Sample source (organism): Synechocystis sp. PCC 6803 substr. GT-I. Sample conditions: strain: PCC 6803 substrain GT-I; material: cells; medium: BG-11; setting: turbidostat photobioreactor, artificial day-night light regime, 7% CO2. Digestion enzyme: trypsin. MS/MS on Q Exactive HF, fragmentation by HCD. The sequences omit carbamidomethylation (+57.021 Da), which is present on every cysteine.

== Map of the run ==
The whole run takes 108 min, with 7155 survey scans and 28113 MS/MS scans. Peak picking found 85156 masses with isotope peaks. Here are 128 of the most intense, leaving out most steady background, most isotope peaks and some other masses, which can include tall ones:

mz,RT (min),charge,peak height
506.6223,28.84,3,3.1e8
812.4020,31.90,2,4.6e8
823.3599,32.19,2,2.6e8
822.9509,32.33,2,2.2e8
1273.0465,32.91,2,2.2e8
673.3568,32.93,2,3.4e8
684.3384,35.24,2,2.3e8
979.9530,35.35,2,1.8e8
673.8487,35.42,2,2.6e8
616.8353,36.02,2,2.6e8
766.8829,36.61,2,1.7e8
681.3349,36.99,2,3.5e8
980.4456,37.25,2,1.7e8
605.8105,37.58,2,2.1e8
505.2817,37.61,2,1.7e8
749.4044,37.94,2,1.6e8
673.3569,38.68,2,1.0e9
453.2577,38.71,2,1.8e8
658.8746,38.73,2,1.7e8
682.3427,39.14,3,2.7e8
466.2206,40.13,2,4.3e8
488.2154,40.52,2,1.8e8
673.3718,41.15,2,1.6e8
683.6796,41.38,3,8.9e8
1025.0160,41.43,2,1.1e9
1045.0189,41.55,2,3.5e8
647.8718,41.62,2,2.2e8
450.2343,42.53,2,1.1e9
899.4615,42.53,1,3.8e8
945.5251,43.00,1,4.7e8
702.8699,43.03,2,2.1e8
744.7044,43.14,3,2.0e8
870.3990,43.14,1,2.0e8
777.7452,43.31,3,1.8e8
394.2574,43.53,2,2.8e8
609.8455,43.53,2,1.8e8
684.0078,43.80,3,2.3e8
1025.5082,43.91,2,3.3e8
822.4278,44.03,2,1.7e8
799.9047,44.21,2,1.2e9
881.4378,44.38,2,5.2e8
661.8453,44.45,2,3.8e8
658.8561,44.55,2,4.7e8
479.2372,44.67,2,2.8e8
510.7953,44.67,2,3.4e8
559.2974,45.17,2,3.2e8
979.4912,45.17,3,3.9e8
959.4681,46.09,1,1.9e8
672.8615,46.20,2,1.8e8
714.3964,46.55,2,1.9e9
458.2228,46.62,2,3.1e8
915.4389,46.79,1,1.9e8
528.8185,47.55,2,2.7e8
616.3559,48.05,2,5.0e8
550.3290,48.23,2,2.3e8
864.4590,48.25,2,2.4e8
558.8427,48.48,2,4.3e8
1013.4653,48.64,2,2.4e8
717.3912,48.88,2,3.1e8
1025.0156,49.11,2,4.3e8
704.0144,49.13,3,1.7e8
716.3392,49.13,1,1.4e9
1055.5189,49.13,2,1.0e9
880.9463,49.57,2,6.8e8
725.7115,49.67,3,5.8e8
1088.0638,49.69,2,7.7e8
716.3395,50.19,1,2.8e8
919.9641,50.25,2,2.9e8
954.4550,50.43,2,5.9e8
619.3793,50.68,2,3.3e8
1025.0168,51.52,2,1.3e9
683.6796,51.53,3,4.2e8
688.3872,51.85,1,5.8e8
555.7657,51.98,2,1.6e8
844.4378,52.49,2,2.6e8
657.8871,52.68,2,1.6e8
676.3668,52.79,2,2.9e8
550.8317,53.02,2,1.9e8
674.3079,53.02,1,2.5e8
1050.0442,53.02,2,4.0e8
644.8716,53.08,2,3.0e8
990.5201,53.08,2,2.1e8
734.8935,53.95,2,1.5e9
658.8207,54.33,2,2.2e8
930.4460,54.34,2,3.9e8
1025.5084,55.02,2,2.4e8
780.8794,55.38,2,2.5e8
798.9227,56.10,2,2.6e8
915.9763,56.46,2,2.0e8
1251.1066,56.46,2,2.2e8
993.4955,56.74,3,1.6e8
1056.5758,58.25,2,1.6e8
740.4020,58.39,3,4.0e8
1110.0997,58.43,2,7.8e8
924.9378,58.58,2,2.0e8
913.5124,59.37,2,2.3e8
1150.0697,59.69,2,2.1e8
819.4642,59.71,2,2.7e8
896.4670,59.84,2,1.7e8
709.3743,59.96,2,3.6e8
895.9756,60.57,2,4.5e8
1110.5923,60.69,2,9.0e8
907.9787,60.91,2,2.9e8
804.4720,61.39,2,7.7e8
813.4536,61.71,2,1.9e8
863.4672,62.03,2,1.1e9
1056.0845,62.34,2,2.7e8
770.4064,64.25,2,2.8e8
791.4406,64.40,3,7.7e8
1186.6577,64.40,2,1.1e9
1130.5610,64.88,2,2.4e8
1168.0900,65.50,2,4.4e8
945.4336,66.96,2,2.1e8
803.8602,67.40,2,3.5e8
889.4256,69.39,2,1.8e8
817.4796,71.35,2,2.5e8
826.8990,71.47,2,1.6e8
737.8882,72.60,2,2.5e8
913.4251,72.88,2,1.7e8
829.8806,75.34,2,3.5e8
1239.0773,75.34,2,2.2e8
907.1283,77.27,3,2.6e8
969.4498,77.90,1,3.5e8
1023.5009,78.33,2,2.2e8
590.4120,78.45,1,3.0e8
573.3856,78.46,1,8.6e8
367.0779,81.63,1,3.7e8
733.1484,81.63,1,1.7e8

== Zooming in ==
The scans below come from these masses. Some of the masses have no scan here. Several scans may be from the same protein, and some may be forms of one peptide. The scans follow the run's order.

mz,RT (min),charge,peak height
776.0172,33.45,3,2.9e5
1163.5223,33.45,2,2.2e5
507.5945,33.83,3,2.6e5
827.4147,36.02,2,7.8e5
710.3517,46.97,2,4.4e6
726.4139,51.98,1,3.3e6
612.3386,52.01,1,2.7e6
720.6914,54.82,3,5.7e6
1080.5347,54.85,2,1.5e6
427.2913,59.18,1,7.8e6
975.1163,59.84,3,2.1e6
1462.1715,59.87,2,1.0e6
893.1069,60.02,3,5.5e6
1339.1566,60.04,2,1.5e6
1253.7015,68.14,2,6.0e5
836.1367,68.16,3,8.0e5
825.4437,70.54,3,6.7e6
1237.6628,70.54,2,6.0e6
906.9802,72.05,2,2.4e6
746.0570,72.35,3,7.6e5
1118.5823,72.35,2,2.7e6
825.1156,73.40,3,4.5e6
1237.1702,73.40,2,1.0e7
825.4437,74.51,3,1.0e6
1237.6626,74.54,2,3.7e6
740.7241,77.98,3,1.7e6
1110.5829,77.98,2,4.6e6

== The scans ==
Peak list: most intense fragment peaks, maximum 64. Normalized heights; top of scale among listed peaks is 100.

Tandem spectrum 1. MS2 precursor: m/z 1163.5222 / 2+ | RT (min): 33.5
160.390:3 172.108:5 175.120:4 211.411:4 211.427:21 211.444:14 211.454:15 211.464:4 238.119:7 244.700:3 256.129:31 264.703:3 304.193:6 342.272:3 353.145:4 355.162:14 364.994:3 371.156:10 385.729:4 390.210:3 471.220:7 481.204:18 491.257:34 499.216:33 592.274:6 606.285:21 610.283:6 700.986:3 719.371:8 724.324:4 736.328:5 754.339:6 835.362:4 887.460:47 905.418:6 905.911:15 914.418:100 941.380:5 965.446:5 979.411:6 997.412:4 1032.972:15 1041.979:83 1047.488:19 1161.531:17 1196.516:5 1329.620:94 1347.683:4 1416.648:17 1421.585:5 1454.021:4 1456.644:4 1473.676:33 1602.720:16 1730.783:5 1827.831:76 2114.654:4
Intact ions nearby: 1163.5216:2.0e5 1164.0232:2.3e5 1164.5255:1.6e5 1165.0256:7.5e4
Peaks accounted for: 175.12 -> y1 +R, 390.21 -> y3 +SQ, 491.26 -> y4 +T, 606.29 -> y5 +D, 719.37 -> y6 +L, 887.46 -> y8 +PA, 1047.49 -> y9 +C, 1161.53 -> y10 +N, 1329.62 -> y12 +PA, 1416.65 -> y13 +S, 1473.68 -> y14 +G, 1602.72 -> y15 +E, 1730.78 -> y17 +GA, 1827.83 -> y18 +P, 914.42 -> y18++, 1041.98 -> y21++ +PGT, 499.22 -> b6, 724.32 -> b9 +PGA, 1456.64 -> y14-NH3, 905.42 -> y18-H2O++, 905.91 -> y18-NH3++, 1032.97 -> y21-H2O++, 481.20 -> b6-H2O, 835.36 -> b10-H2O, 979.41 -> b12-H2O, 1421.59 -> b16-H2O, 471.22 -> a6, 238.12 -> int(PGT-H2O), 256.13 -> int(PGT), 355.16 -> int(PGAE), 371.16 -> int(EGSP)
Match: DGAPGTPGAEGSPANCPALDTSQR
Reliability: near certain
From: Slr1940 protein (slr1940, P74500)

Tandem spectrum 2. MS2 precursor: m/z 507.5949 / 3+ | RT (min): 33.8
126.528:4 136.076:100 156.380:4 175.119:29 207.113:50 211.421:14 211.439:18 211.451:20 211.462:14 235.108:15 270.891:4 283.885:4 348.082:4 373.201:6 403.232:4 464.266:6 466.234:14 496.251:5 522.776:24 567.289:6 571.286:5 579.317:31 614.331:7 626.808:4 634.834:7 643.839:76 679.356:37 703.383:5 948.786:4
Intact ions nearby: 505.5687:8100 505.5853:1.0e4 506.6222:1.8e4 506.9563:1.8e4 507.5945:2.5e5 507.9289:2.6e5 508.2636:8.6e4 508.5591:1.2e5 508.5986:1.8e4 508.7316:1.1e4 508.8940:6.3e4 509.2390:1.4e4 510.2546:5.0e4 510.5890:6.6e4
Peaks accounted for: 175.12 -> y1 +R, 403.23 -> y3 +LD, 373.20 -> y6++ +RGE, 466.23 -> y8++ +AD, 522.78 -> y9++ +L, 579.32 -> y10++ +I, 643.84 -> y11++ +E, 679.36 -> y12++ +A, 235.11 -> b2 +YA, 571.29 -> y5-H2O, 634.83 -> y11-H2O++, 207.11 -> a2, 136.08 -> imm. Y
Match: YAEILADRGELDR
Reliability: near certain
From: Tryptophan--tRNA ligase (trpS, P73655)

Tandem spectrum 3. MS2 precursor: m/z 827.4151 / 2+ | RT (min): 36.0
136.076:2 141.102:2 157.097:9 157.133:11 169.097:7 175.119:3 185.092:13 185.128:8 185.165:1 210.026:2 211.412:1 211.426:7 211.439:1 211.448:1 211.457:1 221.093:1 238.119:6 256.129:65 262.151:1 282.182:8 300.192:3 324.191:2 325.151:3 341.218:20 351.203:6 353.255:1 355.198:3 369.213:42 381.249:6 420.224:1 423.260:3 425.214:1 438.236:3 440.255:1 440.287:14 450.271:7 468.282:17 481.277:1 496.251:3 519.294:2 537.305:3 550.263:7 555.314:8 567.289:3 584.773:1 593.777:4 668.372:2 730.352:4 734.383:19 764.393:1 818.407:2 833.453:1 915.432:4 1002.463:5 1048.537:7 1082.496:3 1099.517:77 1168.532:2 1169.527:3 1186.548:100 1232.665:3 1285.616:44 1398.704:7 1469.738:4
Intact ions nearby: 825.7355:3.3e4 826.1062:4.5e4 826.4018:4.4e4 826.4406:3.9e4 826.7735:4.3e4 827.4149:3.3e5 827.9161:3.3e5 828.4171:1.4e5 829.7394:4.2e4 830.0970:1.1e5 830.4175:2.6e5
Peaks accounted for: 175.12 -> y1 +R, 262.15 -> y2 +S, 425.21 -> y3 +Y, 496.25 -> y4 +A, 567.29 -> y5 +A, 730.35 -> y6 +Y, 915.43 -> y8 +GQ, 1002.46 -> y9 +S, 1099.52 -> y10 +P, 550.26 -> y10++, 1186.55 -> y11 +S, 593.78 -> y11++, 1285.62 -> y12 +V, 1398.70 -> y13 +L, 1469.74 -> y14 +A, 185.09 -> b2 +SP, 256.13 -> b3 +A, 369.21 -> b4 +L, 468.28 -> b5 +V, 555.31 -> b6 +S, 1082.50 -> y10-NH3, 1168.53 -> y11-H2O, 1169.53 -> y11-NH3, 584.77 -> y11-H2O++, 238.12 -> b3-H2O, 351.20 -> b4-H2O, 450.27 -> b5-H2O, 537.31 -> b6-H2O, 157.10 -> a2, 341.22 -> a4, 440.29 -> a5, 818.41 -> parent-H2O++, 141.10 -> int(PA-CO), 157.13 -> int(AL-CO), 169.10 -> int(PA), 185.13 -> int(AL), 282.18 -> int(PAL), 300.19 -> int(LVS), 381.25 -> int(PALV), 136.08 -> imm. Y
Match: SPALVSPSGQYAAYSR
Reliability: near certain
From: Slr2052 protein (slr2052, P73094)

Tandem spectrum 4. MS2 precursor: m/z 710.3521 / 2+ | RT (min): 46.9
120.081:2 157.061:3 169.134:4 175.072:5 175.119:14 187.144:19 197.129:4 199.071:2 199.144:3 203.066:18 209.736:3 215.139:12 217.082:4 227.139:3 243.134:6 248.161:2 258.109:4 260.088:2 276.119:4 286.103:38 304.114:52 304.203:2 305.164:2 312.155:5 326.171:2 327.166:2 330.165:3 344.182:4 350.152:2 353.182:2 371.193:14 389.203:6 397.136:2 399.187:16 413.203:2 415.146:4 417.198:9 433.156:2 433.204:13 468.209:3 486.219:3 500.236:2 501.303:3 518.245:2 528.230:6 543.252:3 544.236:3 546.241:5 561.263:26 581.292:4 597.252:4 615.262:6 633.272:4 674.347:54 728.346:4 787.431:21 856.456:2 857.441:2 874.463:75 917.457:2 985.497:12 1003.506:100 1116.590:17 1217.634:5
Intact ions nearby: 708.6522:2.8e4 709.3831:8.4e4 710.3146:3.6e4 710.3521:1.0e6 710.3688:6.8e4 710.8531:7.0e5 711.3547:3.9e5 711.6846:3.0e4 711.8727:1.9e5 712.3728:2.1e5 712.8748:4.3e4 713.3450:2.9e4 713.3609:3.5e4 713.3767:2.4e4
Peaks accounted for: 175.12 -> y1 +R, 433.20 -> y3 +EE, 561.26 -> y4 +Q, 674.35 -> y5 +L, 787.43 -> y6 +I, 874.46 -> y7 +S, 1003.51 -> y8 +E, 1116.59 -> y9 +I, 1217.63 -> y10 +T, 203.07 -> b2 +SD, 304.11 -> b3 +T, 417.20 -> b4 +I, 546.24 -> b5 +E, 633.27 -> b6 +S, 543.25 -> y4-H2O, 544.24 -> y4-NH3, 856.46 -> y7-H2O, 857.44 -> y7-NH3, 985.50 -> y8-H2O, 286.10 -> b3-H2O, 399.19 -> b4-H2O, 528.23 -> b5-H2O, 615.26 -> b6-H2O, 728.35 -> b7-H2O, 175.07 -> a2, 276.12 -> a3, 389.20 -> a4, 518.25 -> a5, 187.14 -> int(TI-CO), 197.13 -> int(TI-H2O), 199.07 -> int(DT-H2O), 215.14 -> int(TI), 217.08 -> int(DT), 243.13 -> int(IE), 258.11 -> int(QE), 312.16 -> int(DTI-H2O), 326.17 -> int(TIE-H2O), 330.17 -> int(DTI), 344.18 -> int(TIE), 353.18 -> int(LQE-H2O), 371.19 -> int(LQE), 500.24 -> int(LQEE)
Match: SDTIESILQEER
Reliability: near certain
From: Acetyl-coenzyme A synthetase (acsA, Q55404)

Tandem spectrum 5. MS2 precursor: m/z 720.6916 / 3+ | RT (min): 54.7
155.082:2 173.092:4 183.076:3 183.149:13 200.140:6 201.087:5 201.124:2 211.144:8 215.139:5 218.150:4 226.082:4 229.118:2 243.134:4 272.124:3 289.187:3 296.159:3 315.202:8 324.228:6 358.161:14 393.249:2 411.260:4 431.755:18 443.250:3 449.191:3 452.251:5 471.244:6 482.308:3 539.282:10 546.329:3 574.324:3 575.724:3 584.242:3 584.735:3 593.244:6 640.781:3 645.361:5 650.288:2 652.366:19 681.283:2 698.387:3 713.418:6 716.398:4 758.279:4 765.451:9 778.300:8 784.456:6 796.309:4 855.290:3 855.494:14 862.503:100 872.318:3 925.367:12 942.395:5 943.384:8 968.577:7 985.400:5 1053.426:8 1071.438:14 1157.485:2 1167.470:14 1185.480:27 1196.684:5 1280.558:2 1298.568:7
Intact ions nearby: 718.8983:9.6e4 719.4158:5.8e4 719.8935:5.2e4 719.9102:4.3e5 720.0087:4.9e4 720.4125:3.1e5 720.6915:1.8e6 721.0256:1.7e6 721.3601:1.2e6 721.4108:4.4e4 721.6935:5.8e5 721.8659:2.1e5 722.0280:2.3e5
Peaks accounted for: 218.15 -> y2 +AK, 289.19 -> y3 +A, 452.25 -> y4 +Y, 539.28 -> y5 +S, 652.37 -> y6 +L, 765.45 -> y7 +I, 862.50 -> y8 +P, 431.76 -> y8++, 201.09 -> b2 +EA, 681.28 -> b6, 796.31 -> b7 +D, 943.38 -> b8 +F, 1071.44 -> b9 +Q, 1185.48 -> b10 +N, 593.24 -> b10++, 1298.57 -> b11 +I, 200.14 -> y2-H2O, 201.12 -> y2-NH3, 183.08 -> b2-H2O, 296.16 -> b3-H2O, 778.30 -> b7-H2O, 925.37 -> b8-H2O, 1053.43 -> b9-H2O, 1167.47 -> b10-H2O, 584.24 -> b10-H2O++, 584.74 -> b10-NH3++, 1280.56 -> b11-H2O, 640.78 -> b11-H2O++, 173.09 -> a2, 1157.49 -> a10, 183.15 -> int(IP-CO), 211.14 -> int(IP), 229.12 -> int(LD), 324.23 -> int(IPI), 411.26 -> int(PILS), 574.32 -> int(PILSY), 645.36 -> int(PILSYA)
Match: EALDDHDFQNIPILSYAAK
Reliability: near certain
From: Delta-aminolevulinic acid dehydratase (hemB, P77969)
Probable co-eluting peptide: IEDLIAAGIIDPAK, charge 2, m/z 719.91; its peaks: 243.13 -> b2, 315.20 -> y3, 358.16 -> b3, 471.24 -> b4, 713.42 -> y7, 784.46 -> y8, 855.49 -> y9, 968.58 -> y10, 1196.68 -> y12

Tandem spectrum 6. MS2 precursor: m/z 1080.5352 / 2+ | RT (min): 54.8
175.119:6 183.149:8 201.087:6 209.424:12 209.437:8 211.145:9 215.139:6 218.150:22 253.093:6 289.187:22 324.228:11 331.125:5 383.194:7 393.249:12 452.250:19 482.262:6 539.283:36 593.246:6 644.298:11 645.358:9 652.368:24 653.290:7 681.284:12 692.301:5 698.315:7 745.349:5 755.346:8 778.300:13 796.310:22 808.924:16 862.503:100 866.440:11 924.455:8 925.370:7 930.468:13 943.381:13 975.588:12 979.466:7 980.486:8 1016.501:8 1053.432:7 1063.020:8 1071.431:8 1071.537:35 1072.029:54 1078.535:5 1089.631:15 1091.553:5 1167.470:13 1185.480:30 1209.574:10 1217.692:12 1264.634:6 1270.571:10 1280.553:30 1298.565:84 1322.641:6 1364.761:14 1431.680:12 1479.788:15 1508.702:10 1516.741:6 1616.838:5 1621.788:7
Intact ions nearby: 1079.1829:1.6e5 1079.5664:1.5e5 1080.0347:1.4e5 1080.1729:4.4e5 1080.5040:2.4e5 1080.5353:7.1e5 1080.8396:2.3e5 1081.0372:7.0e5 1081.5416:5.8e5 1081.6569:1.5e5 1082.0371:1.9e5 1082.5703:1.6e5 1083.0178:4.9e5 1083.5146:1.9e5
Same neutral mass as scan 5, in a different charge state and at about the same time. Shared peaks include scan 5's b10++, b11, y2, y3, y4, y5, y6 and y8.
Peaks accounted for: 218.15 -> y2 +AK, 289.19 -> y3 +A, 452.25 -> y4 +Y, 539.28 -> y5 +S, 652.37 -> y6 +L, 862.50 -> y8 +PI, 975.59 -> y9 +I, 1089.63 -> y10 +N, 1217.69 -> y11 +Q, 1364.76 -> y12 +F, 1479.79 -> y13 +D, 1616.84 -> y14 +H, 808.92 -> y14++, 866.44 -> y15++ +D, 980.49 -> y17++ +LD, 201.09 -> b2 +EA, 681.28 -> b6, 796.31 -> b7 +D, 943.38 -> b8 +F, 1071.43 -> b9 +Q, 1185.48 -> b10 +N, 593.25 -> b10++, 1298.57 -> b11 +I, 698.32 -> b12++ +P, 1508.70 -> b13 +I, 1621.79 -> b14 +L, 778.30 -> b7-H2O, 925.37 -> b8-H2O, 1053.43 -> b9-H2O, 1167.47 -> b10-H2O, 1280.55 -> b11-H2O, 653.29 -> a6, 1270.57 -> a11, 1071.54 -> parent-H2O++, 1072.03 -> parent-NH3++, 183.15 -> int(IP-CO), 211.15 -> int(IP), 253.09 -> int(DH), 324.23 -> int(IPI), 645.36 -> int(PILSYA)
Match: EALDDHDFQNIPILSYAAK
Reliability: near certain
From: Delta-aminolevulinic acid dehydratase (hemB, P77969)

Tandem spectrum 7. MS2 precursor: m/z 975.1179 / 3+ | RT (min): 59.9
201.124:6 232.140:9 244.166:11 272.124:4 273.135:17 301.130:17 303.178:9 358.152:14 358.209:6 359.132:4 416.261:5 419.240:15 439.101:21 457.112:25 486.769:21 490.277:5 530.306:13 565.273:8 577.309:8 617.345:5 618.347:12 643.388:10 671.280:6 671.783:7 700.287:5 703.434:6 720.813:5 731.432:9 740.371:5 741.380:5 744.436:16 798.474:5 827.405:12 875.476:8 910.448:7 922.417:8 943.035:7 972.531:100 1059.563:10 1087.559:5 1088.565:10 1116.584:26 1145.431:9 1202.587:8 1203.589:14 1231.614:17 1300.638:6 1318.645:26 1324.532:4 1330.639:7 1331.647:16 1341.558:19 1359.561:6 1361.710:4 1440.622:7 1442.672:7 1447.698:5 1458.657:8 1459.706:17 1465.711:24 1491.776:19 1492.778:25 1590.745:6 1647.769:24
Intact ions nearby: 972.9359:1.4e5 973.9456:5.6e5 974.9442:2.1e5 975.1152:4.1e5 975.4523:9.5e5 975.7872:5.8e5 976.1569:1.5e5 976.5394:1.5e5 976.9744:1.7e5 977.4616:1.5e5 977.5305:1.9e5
Peaks accounted for: 232.14 -> y2 +GR, 303.18 -> y3 +A, 416.26 -> y4 +L, 530.31 -> y5 +N, 643.39 -> y6 +L, 744.44 -> y7 +T, 875.48 -> y8 +M, 972.53 -> y9 +P, 486.77 -> y9++, 1059.56 -> y10 +S, 1116.58 -> y11 +G, 1231.61 -> y12 +D, 1318.65 -> y13 +S, 1465.71 -> y14 +F, 272.12 -> b3 +GVD, 700.29 -> b8, 1145.43 -> b12, 1359.56 -> b14 +LT, 1300.64 -> y13-H2O, 1447.70 -> y14-H2O, 1341.56 -> b14-H2O, 1440.62 -> b15-H2O, 201.12 -> int(TV)
Match: GVDGQDGANTDDLTVFSDGSPMTLNLAGR
Reliability: near certain
From: Slr1940 protein (slr1940, P74500)
Probable co-eluting peptide: NWGMQQDLFSYSAPFR, charge 2, m/z 973.95; its peaks: 301.13 -> b2, 358.15 -> b3, 419.24 -> y3, 490.28 -> y4, 577.31 -> y5, 740.37 -> y6, 827.41 -> y7, 1087.56 -> y9, 1202.59 -> y10, 1330.64 -> y11

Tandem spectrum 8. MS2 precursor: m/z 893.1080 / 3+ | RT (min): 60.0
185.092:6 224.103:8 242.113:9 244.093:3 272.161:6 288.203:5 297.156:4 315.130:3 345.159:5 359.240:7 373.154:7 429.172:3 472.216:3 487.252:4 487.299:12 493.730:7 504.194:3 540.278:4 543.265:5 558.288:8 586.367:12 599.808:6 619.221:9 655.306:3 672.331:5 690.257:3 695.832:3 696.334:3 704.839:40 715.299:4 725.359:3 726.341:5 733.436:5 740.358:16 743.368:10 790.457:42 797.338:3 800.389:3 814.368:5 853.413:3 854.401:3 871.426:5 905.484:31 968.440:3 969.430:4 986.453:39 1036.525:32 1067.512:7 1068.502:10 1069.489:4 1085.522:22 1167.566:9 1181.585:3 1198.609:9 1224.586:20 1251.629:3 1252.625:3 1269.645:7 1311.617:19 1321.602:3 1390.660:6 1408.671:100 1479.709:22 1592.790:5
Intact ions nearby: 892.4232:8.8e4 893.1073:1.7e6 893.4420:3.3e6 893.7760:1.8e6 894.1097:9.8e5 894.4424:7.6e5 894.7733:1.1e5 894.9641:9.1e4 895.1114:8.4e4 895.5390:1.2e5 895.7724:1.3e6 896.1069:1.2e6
Peaks accounted for: 288.20 -> y2 +IR, 359.24 -> y3 +A, 487.30 -> y4 +Q, 586.37 -> y5 +V, 733.44 -> y6 +F, 790.46 -> y7 +G, 905.48 -> y8 +D, 1036.53 -> y9 +M, 1167.57 -> y10 +M, 1224.59 -> y11 +G, 1311.62 -> y12 +S, 1408.67 -> y13 +P, 704.84 -> y13++, 1479.71 -> y14 +A, 740.36 -> y14++, 1592.79 -> y15 +I, 272.16 -> b3 +TAV, 487.25 -> b5 +SQ, 558.29 -> b6 +A, 672.33 -> b7 +N, 743.37 -> b8 +A, 800.39 -> b9 +G, 871.43 -> b10 +A, 986.45 -> b11 +D, 1085.52 -> b12 +V, 1198.61 -> b13 +I, 1269.65 -> b14 +A, 1390.66 -> y13-H2O, 695.83 -> y13-H2O++, 540.28 -> b6-H2O, 655.31 -> b7-NH3, 725.36 -> b8-H2O, 726.34 -> b8-NH3, 853.41 -> b10-H2O, 854.40 -> b10-NH3, 968.44 -> b11-H2O, 969.43 -> b11-NH3, 1067.51 -> b12-H2O, 1068.50 -> b12-NH3, 1181.59 -> b13-NH3, 1251.63 -> b14-H2O, 1252.63 -> b14-NH3, 185.09 -> int(PS), 224.10 -> int(PSG-H2O), 242.11 -> int(PSG), 244.09 -> int(GAD), 315.13 -> int(AGAD), 373.15 -> int(PSGM), 504.19 -> int(PSGMM), 619.22 -> int(PSGMMD), 696.33 -> y13-H2O++ M+1
Match: TAVSQANAGADVIAPSGMMDGFVQAIR
Reliability: near certain
From: Delta-aminolevulinic acid dehydratase (hemB, P77969)

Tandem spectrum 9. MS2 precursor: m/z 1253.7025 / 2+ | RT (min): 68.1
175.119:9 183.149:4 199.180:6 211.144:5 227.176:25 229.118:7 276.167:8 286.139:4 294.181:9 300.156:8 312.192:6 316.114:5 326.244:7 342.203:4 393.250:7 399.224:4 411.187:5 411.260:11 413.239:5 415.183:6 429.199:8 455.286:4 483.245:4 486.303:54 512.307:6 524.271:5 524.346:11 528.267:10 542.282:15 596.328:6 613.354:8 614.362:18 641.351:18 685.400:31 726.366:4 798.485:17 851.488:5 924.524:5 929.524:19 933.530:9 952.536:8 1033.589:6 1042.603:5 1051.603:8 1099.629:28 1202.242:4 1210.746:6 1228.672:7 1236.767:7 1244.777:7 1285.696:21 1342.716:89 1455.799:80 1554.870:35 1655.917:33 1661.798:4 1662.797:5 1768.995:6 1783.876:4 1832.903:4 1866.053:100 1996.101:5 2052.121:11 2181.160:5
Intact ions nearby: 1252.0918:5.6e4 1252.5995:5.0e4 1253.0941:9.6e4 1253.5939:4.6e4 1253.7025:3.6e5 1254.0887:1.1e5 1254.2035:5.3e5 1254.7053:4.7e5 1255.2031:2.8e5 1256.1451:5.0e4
Peaks accounted for: 175.12 -> y1 +R, 276.17 -> y2 +T, 486.30 -> y4 +PI, 614.36 -> y5 +Q, 685.40 -> y6 +A, 798.49 -> y7 +I, 929.52 -> y8 +M, 1042.60 -> y9 +L, 1099.63 -> y10 +G, 1228.67 -> y11 +E, 1285.70 -> y12 +G, 1342.72 -> y13 +G, 1455.80 -> y14 +L, 1554.87 -> y15 +V, 1655.92 -> y16 +T, 1769.00 -> y17 +L, 1866.05 -> y18 +P, 933.53 -> y18++, 2052.12 -> y20 +GE, 2181.16 -> y21 +E, 227.18 -> b2 +LL, 326.24 -> b3 +V, 455.29 -> b4 +E, 512.31 -> b5 +G, 641.35 -> b6 +E, 851.49 -> b8 +PL, 952.54 -> b9 +T, 1051.60 -> b10 +V, 924.52 -> y18-H2O++, 1033.59 -> b10-H2O, 199.18 -> a2, 613.35 -> a6, 183.15 -> int(PL-CO), 211.14 -> int(PL), 229.12 -> int(VE), 286.14 -> int(VEG), 294.18 -> int(PLT-H2O), 300.16 -> int(EGL), 312.19 -> int(PLT), 316.11 -> int(EGE), 342.20 -> int(LVE), 399.22 -> int(LVEG), 411.26 -> int(PLTV), 415.18 -> int(VEGE), 524.35 -> int(PLTVL)
Match: LLVEGEPLTVLGGEGLMIAQPITR
Reliability: near certain
From: Sll0749 protein (sll0749, Q55631)

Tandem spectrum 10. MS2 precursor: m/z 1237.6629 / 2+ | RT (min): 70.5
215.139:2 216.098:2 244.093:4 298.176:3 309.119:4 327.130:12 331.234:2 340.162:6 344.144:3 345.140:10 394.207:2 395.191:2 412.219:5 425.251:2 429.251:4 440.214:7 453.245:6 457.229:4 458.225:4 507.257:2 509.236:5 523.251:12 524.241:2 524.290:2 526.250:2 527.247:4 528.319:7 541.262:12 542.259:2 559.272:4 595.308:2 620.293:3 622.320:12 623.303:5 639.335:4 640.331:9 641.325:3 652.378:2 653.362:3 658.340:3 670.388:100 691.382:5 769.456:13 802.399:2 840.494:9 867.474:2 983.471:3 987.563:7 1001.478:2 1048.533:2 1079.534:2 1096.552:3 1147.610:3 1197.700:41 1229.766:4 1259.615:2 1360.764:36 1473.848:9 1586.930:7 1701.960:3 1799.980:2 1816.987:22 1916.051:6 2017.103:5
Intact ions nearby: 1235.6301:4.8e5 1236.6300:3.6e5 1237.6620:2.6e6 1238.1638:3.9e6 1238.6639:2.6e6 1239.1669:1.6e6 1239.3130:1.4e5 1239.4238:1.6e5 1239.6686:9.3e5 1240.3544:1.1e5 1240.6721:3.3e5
Peaks accounted for: 331.23 -> y3 +IAK, 670.39 -> y7, 769.46 -> y8 +V, 840.49 -> y9 +A, 987.56 -> y10 +F, 1197.70 -> y12 +PL, 1360.76 -> y13 +Y, 1473.85 -> y14 +I, 1586.93 -> y15 +L, 1701.96 -> y16 +D, 1816.99 -> y17 +N[+0.9840], 1916.05 -> y18 +V, 2017.10 -> y19 +T, 244.09 -> b2 +EN, 345.14 -> b3 +T, 458.23 -> b4 +L, 559.27 -> b5 +T, 658.34 -> b6 +V, 1001.48 -> b9 +N[+0.9840]DL, 653.36 -> y7-NH3, 327.13 -> b3-H2O, 440.21 -> b4-H2O, 541.26 -> b5-H2O, 640.33 -> b6-H2O, 983.47 -> b9-H2O, 1096.55 -> b10-H2O, 1259.62 -> b11-H2O, 216.10 -> a2, 215.14 -> int(TL), 340.16 -> int(PGNA), 344.14 -> int(N[+0.9840]DL), 429.25 -> int(PLFA), 453.25 -> int(PGNAI), 457.23 -> int(N[+0.9840]DLI), 528.32 -> int(PLFAV)
Match: ENTLTVN[+0.9840]DLIYPLFAVPGNAIAK
Reliability: near certain
From: Delta-aminolevulinic acid dehydratase (hemB, P77969)

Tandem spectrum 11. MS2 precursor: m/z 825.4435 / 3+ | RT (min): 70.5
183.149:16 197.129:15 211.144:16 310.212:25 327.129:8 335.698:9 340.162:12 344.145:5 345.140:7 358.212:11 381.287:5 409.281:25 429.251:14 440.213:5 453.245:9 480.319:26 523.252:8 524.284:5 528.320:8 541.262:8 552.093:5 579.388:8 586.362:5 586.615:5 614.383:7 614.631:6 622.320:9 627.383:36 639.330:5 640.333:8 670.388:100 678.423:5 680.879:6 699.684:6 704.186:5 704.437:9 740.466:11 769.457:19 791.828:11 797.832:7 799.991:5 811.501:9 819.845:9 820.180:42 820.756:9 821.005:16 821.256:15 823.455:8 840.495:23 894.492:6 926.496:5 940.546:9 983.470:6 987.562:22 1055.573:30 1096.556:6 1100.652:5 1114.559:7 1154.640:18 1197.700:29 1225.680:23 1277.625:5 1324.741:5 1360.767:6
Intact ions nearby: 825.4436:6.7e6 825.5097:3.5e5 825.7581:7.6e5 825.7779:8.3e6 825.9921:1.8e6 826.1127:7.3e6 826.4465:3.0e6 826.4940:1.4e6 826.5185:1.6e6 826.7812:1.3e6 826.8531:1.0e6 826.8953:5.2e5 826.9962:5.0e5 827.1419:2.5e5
The same neutral mass as scan 10, at another charge and at about the same time. Shared peaks include scan 10's b3, y7, y8, y9, y10, y12 and y13.
Peaks accounted for: 670.39 -> y7, 335.70 -> y7++, 769.46 -> y8 +V, 840.50 -> y9 +A, 987.56 -> y10 +F, 1100.65 -> y11 +L, 1197.70 -> y12 +P, 1360.77 -> y13 +Y, 680.88 -> y13++, 345.14 -> b3 +ENT, 1114.56 -> b10, 1277.63 -> b11 +Y, 327.13 -> b3-H2O, 440.21 -> b4-H2O, 541.26 -> b5-H2O, 640.33 -> b6-H2O, 983.47 -> b9-H2O, 1096.56 -> b10-H2O, 340.16 -> int(PGNA), 344.15 -> int(N[+0.9840]DL), 358.21 -> int(PLF), 429.25 -> int(PLFA), 453.25 -> int(PGNAI), 524.28 -> int(PGNAIA), 528.32 -> int(PLFAV)
Match: ENTLTVN[+0.9840]DLIYPLFAVPGNAIAK
Reliability: very likely
From: Delta-aminolevulinic acid dehydratase (hemB, P77969)

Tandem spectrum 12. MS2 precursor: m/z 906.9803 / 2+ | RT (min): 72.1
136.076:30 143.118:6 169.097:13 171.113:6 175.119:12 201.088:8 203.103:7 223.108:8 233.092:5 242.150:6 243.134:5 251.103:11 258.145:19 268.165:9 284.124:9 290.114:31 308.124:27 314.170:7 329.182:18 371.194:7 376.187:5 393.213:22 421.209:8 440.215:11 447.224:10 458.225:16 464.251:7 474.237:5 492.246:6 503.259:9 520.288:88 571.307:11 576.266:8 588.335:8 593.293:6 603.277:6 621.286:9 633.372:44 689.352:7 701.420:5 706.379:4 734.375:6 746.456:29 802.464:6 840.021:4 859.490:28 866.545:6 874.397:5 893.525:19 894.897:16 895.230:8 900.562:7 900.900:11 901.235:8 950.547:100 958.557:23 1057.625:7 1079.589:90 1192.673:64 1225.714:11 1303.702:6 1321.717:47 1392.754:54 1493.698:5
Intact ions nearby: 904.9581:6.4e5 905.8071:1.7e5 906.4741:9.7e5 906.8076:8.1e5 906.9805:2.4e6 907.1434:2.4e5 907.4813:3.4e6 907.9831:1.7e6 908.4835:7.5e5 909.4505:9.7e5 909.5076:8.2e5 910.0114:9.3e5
Peaks accounted for: 175.12 -> y1 +R, 520.29 -> y4 +PTF, 633.37 -> y5 +L, 746.46 -> y6 +I, 893.53 -> y7 +F, 950.55 -> y8 +G, 1079.59 -> y9 +E, 1192.67 -> y10 +L, 1321.72 -> y11 +E, 1392.75 -> y12 +A, 251.10 -> b2 +YS, 308.12 -> b3 +G, 421.21 -> b4 +L, 492.25 -> b5 +A, 621.29 -> b6 +E, 734.38 -> b7 +L, 503.26 -> y4-NH3, 1303.70 -> y11-H2O, 233.09 -> b2-H2O, 290.11 -> b3-H2O, 474.24 -> b5-H2O, 603.28 -> b6-H2O, 223.11 -> a2, 393.21 -> a4, 464.25 -> a5, 593.29 -> a6, 706.38 -> a7, 143.12 -> int(GL-CO), 171.11 -> int(GL), 201.09 -> int(AE), 242.15 -> int(GLA), 243.13 -> int(EL), 314.17 -> int(LAE), 329.18 -> int(SGLA), 371.19 -> int(GLAE), 447.22 -> int(LEGF), 136.08 -> imm. Y
Match: YSGLAELEGFILPTFR
Reliability: near certain
From: Transcription-repair-coupling factor (mfd, Q55750)
Probable co-eluting peptide: LSGEALMGDLGYGIDPAVVGTIAQEIK, charge 3, m/z 906.47; its peaks: 258.15 -> b3, 458.23 -> b5, 571.31 -> b6, 588.34 -> y5, 701.42 -> y6, 802.46 -> y7, 859.49 -> y8, 874.40 -> b9, 958.56 -> y9, 1057.63 -> y10, 1225.71 -> y12

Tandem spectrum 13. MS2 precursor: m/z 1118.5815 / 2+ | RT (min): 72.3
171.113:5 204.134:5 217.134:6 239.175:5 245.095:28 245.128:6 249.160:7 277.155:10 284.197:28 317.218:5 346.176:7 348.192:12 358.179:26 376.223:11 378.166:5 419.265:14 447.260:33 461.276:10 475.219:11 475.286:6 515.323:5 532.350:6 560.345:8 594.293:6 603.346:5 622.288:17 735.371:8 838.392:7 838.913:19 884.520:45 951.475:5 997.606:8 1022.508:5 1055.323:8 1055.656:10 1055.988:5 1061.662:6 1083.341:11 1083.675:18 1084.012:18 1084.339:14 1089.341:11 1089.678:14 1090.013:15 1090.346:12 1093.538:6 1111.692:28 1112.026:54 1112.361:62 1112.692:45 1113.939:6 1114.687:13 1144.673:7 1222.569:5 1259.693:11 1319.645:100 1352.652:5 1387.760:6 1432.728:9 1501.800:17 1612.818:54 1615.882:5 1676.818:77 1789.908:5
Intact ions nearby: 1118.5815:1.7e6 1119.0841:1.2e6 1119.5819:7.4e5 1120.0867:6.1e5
Peaks accounted for: 838.39 -> y7, 951.48 -> y8 +I, 1022.51 -> y9 +A, 1319.65 -> y12 +PEA, 1432.73 -> y13 +I, 1676.82 -> y15 +PM[+15.9949], 838.91 -> y15++, 1789.91 -> y16 +L, 171.11 -> b2 +VA, 284.20 -> b3 +I, 447.26 -> b4 +Y, 560.35 -> b5 +L, 1612.82 -> y15-CH4SO, 419.27 -> a4, 532.35 -> a5, 348.19 -> int(AIY), 358.18 -> int(LPM[+15.9949]), 461.28 -> int(AIYL)
Match: VAIYLPM[+15.9949]IPEAAITMLACSR
Reliability: near certain
From: Acetyl-coenzyme A synthetase (acsA, Q55404)
Probable co-eluting peptide: PFTEFINQDFLPALQSALGK, charge 2, m/z 1118.59; its peaks: 204.13 -> y2, 245.13 -> b2, 317.22 -> y3, 346.18 -> b3, 475.22 -> b4, 475.29 -> y5, 603.35 -> y6, 622.29 -> b5, 735.37 -> b6, 884.52 -> y9, 997.61 -> y10, 1144.67 -> y11, 1259.69 -> y12, 1352.65 -> b11, 1387.76 -> y13, 1501.80 -> y14

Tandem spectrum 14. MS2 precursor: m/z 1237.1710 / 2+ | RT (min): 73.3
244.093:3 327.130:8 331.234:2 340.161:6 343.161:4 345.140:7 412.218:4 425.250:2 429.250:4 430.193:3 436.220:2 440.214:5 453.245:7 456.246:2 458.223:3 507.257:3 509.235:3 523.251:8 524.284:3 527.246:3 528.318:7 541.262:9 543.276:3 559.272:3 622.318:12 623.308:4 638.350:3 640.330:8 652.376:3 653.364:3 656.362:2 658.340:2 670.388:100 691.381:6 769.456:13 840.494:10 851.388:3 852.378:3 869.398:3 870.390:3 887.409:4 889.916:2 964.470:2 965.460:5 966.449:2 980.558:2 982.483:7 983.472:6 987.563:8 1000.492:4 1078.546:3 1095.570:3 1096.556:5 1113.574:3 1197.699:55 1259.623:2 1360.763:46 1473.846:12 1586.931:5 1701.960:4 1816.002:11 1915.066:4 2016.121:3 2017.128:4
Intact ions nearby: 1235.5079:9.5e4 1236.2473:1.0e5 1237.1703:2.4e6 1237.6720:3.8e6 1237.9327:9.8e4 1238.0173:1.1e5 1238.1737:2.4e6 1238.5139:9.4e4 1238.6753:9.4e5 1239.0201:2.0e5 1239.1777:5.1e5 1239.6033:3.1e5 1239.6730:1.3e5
Against scan 11, the neutral mass is about 0.98 Da lighter. Recurring here: scan 11's b3, y7, y8, y9, y10, y12 and y13. Moved by the same mass: scan 11's b10 to 1113.57.
Peaks accounted for: 331.23 -> y3 +IAK, 670.39 -> y7, 769.46 -> y8 +V, 840.49 -> y9 +A, 987.56 -> y10 +F, 1197.70 -> y12 +PL, 1360.76 -> y13 +Y, 1473.85 -> y14 +I, 1586.93 -> y15 +L, 1701.96 -> y16 +D, 1816.00 -> y17 +N, 1915.07 -> y18 +V, 2016.12 -> y19 +T, 244.09 -> b2 +EN, 345.14 -> b3 +T, 458.22 -> b4 +L, 559.27 -> b5 +T, 658.34 -> b6 +V, 887.41 -> b8 +ND, 1000.49 -> b9 +L, 1113.57 -> b10 +I, 653.36 -> y7-NH3, 327.13 -> b3-H2O, 440.21 -> b4-H2O, 541.26 -> b5-H2O, 640.33 -> b6-H2O, 869.40 -> b8-H2O, 870.39 -> b8-NH3, 982.48 -> b9-H2O, 983.47 -> b9-NH3, 1095.57 -> b10-H2O, 1096.56 -> b10-NH3, 1259.62 -> b11-NH3, 340.16 -> int(PGNA), 343.16 -> int(NDL), 429.25 -> int(PLFA), 430.19 -> int(TVND), 453.25 -> int(PGNAI), 456.25 -> int(NDLI), 524.28 -> int(PGNAIA), 528.32 -> int(PLFAV), 2017.13 -> y19 M+1
Match: ENTLTVNDLIYPLFAVPGNAIAK
Reliability: near certain
From: Delta-aminolevulinic acid dehydratase (hemB, P77969)

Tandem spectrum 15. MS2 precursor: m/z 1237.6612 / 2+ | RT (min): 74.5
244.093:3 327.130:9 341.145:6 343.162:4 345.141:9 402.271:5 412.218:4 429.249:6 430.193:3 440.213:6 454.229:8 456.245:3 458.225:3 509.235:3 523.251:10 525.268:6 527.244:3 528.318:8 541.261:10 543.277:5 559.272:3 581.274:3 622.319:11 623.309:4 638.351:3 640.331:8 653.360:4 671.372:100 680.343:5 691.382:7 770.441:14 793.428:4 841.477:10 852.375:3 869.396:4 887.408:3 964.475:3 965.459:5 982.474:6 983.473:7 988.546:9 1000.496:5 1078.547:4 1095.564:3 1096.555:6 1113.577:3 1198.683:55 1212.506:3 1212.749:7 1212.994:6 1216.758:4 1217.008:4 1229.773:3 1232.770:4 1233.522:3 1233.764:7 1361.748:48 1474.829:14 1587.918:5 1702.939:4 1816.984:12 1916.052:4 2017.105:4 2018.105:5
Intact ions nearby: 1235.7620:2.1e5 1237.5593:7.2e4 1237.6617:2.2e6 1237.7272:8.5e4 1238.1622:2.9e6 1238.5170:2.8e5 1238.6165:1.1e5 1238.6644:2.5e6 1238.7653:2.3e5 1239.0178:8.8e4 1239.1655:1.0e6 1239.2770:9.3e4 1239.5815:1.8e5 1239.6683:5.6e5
The same precursor as scan 10, but 4 min later. A modification may sit on another residue here, which would move the fragments between the two sites. Recurring here: that scan's b2, b3, b4, b5, y17, y18 and y19.
Peaks accounted for: 402.27 -> y4, 671.37 -> y7 +PGN[+0.9840], 770.44 -> y8 +V, 841.48 -> y9 +A, 988.55 -> y10 +F, 1198.68 -> y12 +PL, 1361.75 -> y13 +Y, 1474.83 -> y14 +I, 1587.92 -> y15 +L, 1702.94 -> y16 +D, 1816.98 -> y17 +N, 1916.05 -> y18 +V, 2017.11 -> y19 +T, 244.09 -> b2 +EN, 345.14 -> b3 +T, 458.23 -> b4 +L, 559.27 -> b5 +T, 887.41 -> b8 +VND, 1000.50 -> b9 +L, 1113.58 -> b10 +I, 327.13 -> b3-H2O, 440.21 -> b4-H2O, 541.26 -> b5-H2O, 640.33 -> b6-H2O, 869.40 -> b8-H2O, 983.47 -> b9-NH3, 1095.56 -> b10-H2O, 1096.56 -> b10-NH3, 341.15 -> int(PGN[+0.9840]A), 343.16 -> int(NDL), 429.25 -> int(PLFA), 430.19 -> int(TVND), 454.23 -> int(PGN[+0.9840]AI), 456.25 -> int(NDLI), 525.27 -> int(PGN[+0.9840]AIA), 528.32 -> int(PLFAV), 2018.11 -> y19 M+1
Match: ENTLTVNDLIYPLFAVPGN[+0.9840]AIAK
Reliability: very likely
From: Delta-aminolevulinic acid dehydratase (hemB, P77969)

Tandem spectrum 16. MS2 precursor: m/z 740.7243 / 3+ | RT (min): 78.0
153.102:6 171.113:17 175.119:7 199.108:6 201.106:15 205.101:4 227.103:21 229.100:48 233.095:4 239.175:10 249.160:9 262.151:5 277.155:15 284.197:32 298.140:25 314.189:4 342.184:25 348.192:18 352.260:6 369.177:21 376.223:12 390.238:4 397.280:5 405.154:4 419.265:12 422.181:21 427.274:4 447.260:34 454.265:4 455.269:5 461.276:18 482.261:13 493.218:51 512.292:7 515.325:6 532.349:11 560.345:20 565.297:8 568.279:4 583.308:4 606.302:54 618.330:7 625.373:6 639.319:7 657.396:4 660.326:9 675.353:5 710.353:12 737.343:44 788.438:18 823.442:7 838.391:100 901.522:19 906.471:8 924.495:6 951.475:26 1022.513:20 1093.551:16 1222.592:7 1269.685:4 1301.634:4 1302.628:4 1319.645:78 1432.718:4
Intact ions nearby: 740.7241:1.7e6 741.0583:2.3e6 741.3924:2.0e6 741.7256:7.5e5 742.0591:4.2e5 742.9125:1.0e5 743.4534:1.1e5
Compared with scan 13, this peptide measures about 16.00 Da lighter. The peaks in common include scan 13's b3, b4, b5, y7, y8, y9, y12 and y13.
Peaks accounted for: 175.12 -> y1 +R, 262.15 -> y2 +S, 422.18 -> y3 +C, 493.22 -> y4 +A, 606.30 -> y5 +L, 737.34 -> y6 +M, 369.18 -> y6++, 838.39 -> y7 +T, 951.48 -> y8 +I, 1022.51 -> y9 +A, 1093.55 -> y10 +A, 1222.59 -> y11 +E, 1319.65 -> y12 +P, 660.33 -> y12++, 1432.72 -> y13 +I, 171.11 -> b2 +VA, 284.20 -> b3 +I, 447.26 -> b4 +Y, 560.35 -> b5 +L, 657.40 -> b6 +P, 788.44 -> b7 +M, 901.52 -> b8 +I, 1269.69 -> b12, 405.15 -> y3-NH3, 1301.63 -> y12-H2O, 1302.63 -> y12-NH3, 153.10 -> b2-H2O, 419.27 -> a4, 532.35 -> a5, 199.11 -> int(PE-CO), 201.11 -> int(PM-CO), 205.10 -> int(TM-CO), 227.10 -> int(PE), 229.10 -> int(PM), 233.10 -> int(TM), 249.16 -> int(IY-CO), 277.16 -> int(IY), 298.14 -> int(PEA), 342.18 -> int(LPM), 348.19 -> int(AIY), 390.24 -> int(IYL), 455.27 -> int(LPMI), 461.28 -> int(AIYL), 482.26 -> int(PEAAI), 568.28 -> int(PMIPE), 583.31 -> int(PEAAIT), 639.32 -> int(PMIPEA)
Match: VAIYLPMIPEAAITMLACSR
Reliability: near certain
From: Acetyl-coenzyme A synthetase (acsA, Q55404)

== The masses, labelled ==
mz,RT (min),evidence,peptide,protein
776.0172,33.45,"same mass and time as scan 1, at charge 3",DGAPGTPGAEGSPANCPALDTSQR,Slr1940 protein (P74500)
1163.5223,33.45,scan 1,DGAPGTPGAEGSPANCPALDTSQR,Slr1940 protein (P74500)
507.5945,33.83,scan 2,YAEILADRGELDR,trpS
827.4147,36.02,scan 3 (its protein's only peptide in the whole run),SPALVSPSGQYAAYSR,Slr2052 protein (P73094) (rests on one peptide)
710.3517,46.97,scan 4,SDTIESILQEER,acsA
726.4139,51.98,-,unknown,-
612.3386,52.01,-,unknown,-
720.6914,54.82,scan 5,EALDDHDFQNIPILSYAAK,hemB
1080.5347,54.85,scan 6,EALDDHDFQNIPILSYAAK,hemB
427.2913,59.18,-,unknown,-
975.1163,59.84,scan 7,GVDGQDGANTDDLTVFSDGSPMTLNLAGR,Slr1940 protein (P74500)
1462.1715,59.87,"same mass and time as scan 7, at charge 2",GVDGQDGANTDDLTVFSDGSPMTLNLAGR,Slr1940 protein (P74500)
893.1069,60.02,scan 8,TAVSQANAGADVIAPSGMMDGFVQAIR,hemB
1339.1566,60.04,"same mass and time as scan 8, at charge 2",TAVSQANAGADVIAPSGMMDGFVQAIR,hemB
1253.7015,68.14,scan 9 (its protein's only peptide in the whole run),LLVEGEPLTVLGGEGLMIAQPITR,Sll0749 protein (Q55631) (rests on one peptide)
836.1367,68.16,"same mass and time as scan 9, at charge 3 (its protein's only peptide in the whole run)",LLVEGEPLTVLGGEGLMIAQPITR,Sll0749 protein (Q55631) (rests on one peptide)
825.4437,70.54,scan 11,ENTLTVN[+0.9840]DLIYPLFAVPGNAIAK,hemB
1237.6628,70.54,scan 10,ENTLTVN[+0.9840]DLIYPLFAVPGNAIAK,hemB
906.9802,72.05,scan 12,YSGLAELEGFILPTFR,mfd
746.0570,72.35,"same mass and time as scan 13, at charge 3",VAIYLPM[+15.9949]IPEAAITMLACSR,acsA
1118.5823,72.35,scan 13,VAIYLPM[+15.9949]IPEAAITMLACSR,acsA
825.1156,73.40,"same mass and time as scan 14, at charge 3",ENTLTVNDLIYPLFAVPGNAIAK,hemB
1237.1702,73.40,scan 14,ENTLTVNDLIYPLFAVPGNAIAK,hemB
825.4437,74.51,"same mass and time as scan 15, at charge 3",ENTLTVNDLIYPLFAVPGN[+0.9840]AIAK,hemB
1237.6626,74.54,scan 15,ENTLTVNDLIYPLFAVPGN[+0.9840]AIAK,hemB
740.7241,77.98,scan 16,VAIYLPMIPEAAITMLACSR,acsA
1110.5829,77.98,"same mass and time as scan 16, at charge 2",VAIYLPMIPEAAITMLACSR,acsA

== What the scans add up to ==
- Scans 1 and 7: 2 peptides of Slr1940 protein (slr1940, P74500). These scans cover residues 67-119 of its 482 residues.
- Scans 4, 13 and 16: 2 peptides of Acetyl-coenzyme A synthetase (acsA, Q55404). These scans cover residues 2-13 and 141-160 of its 653 residues.
- Scans 5, 6, 8, 10, 11, 14 and 15: 3 peptides of Delta-aminolevulinic acid dehydratase (hemB, P77969). These scans cover residues 22-44 and 153-198 of its 327 residues.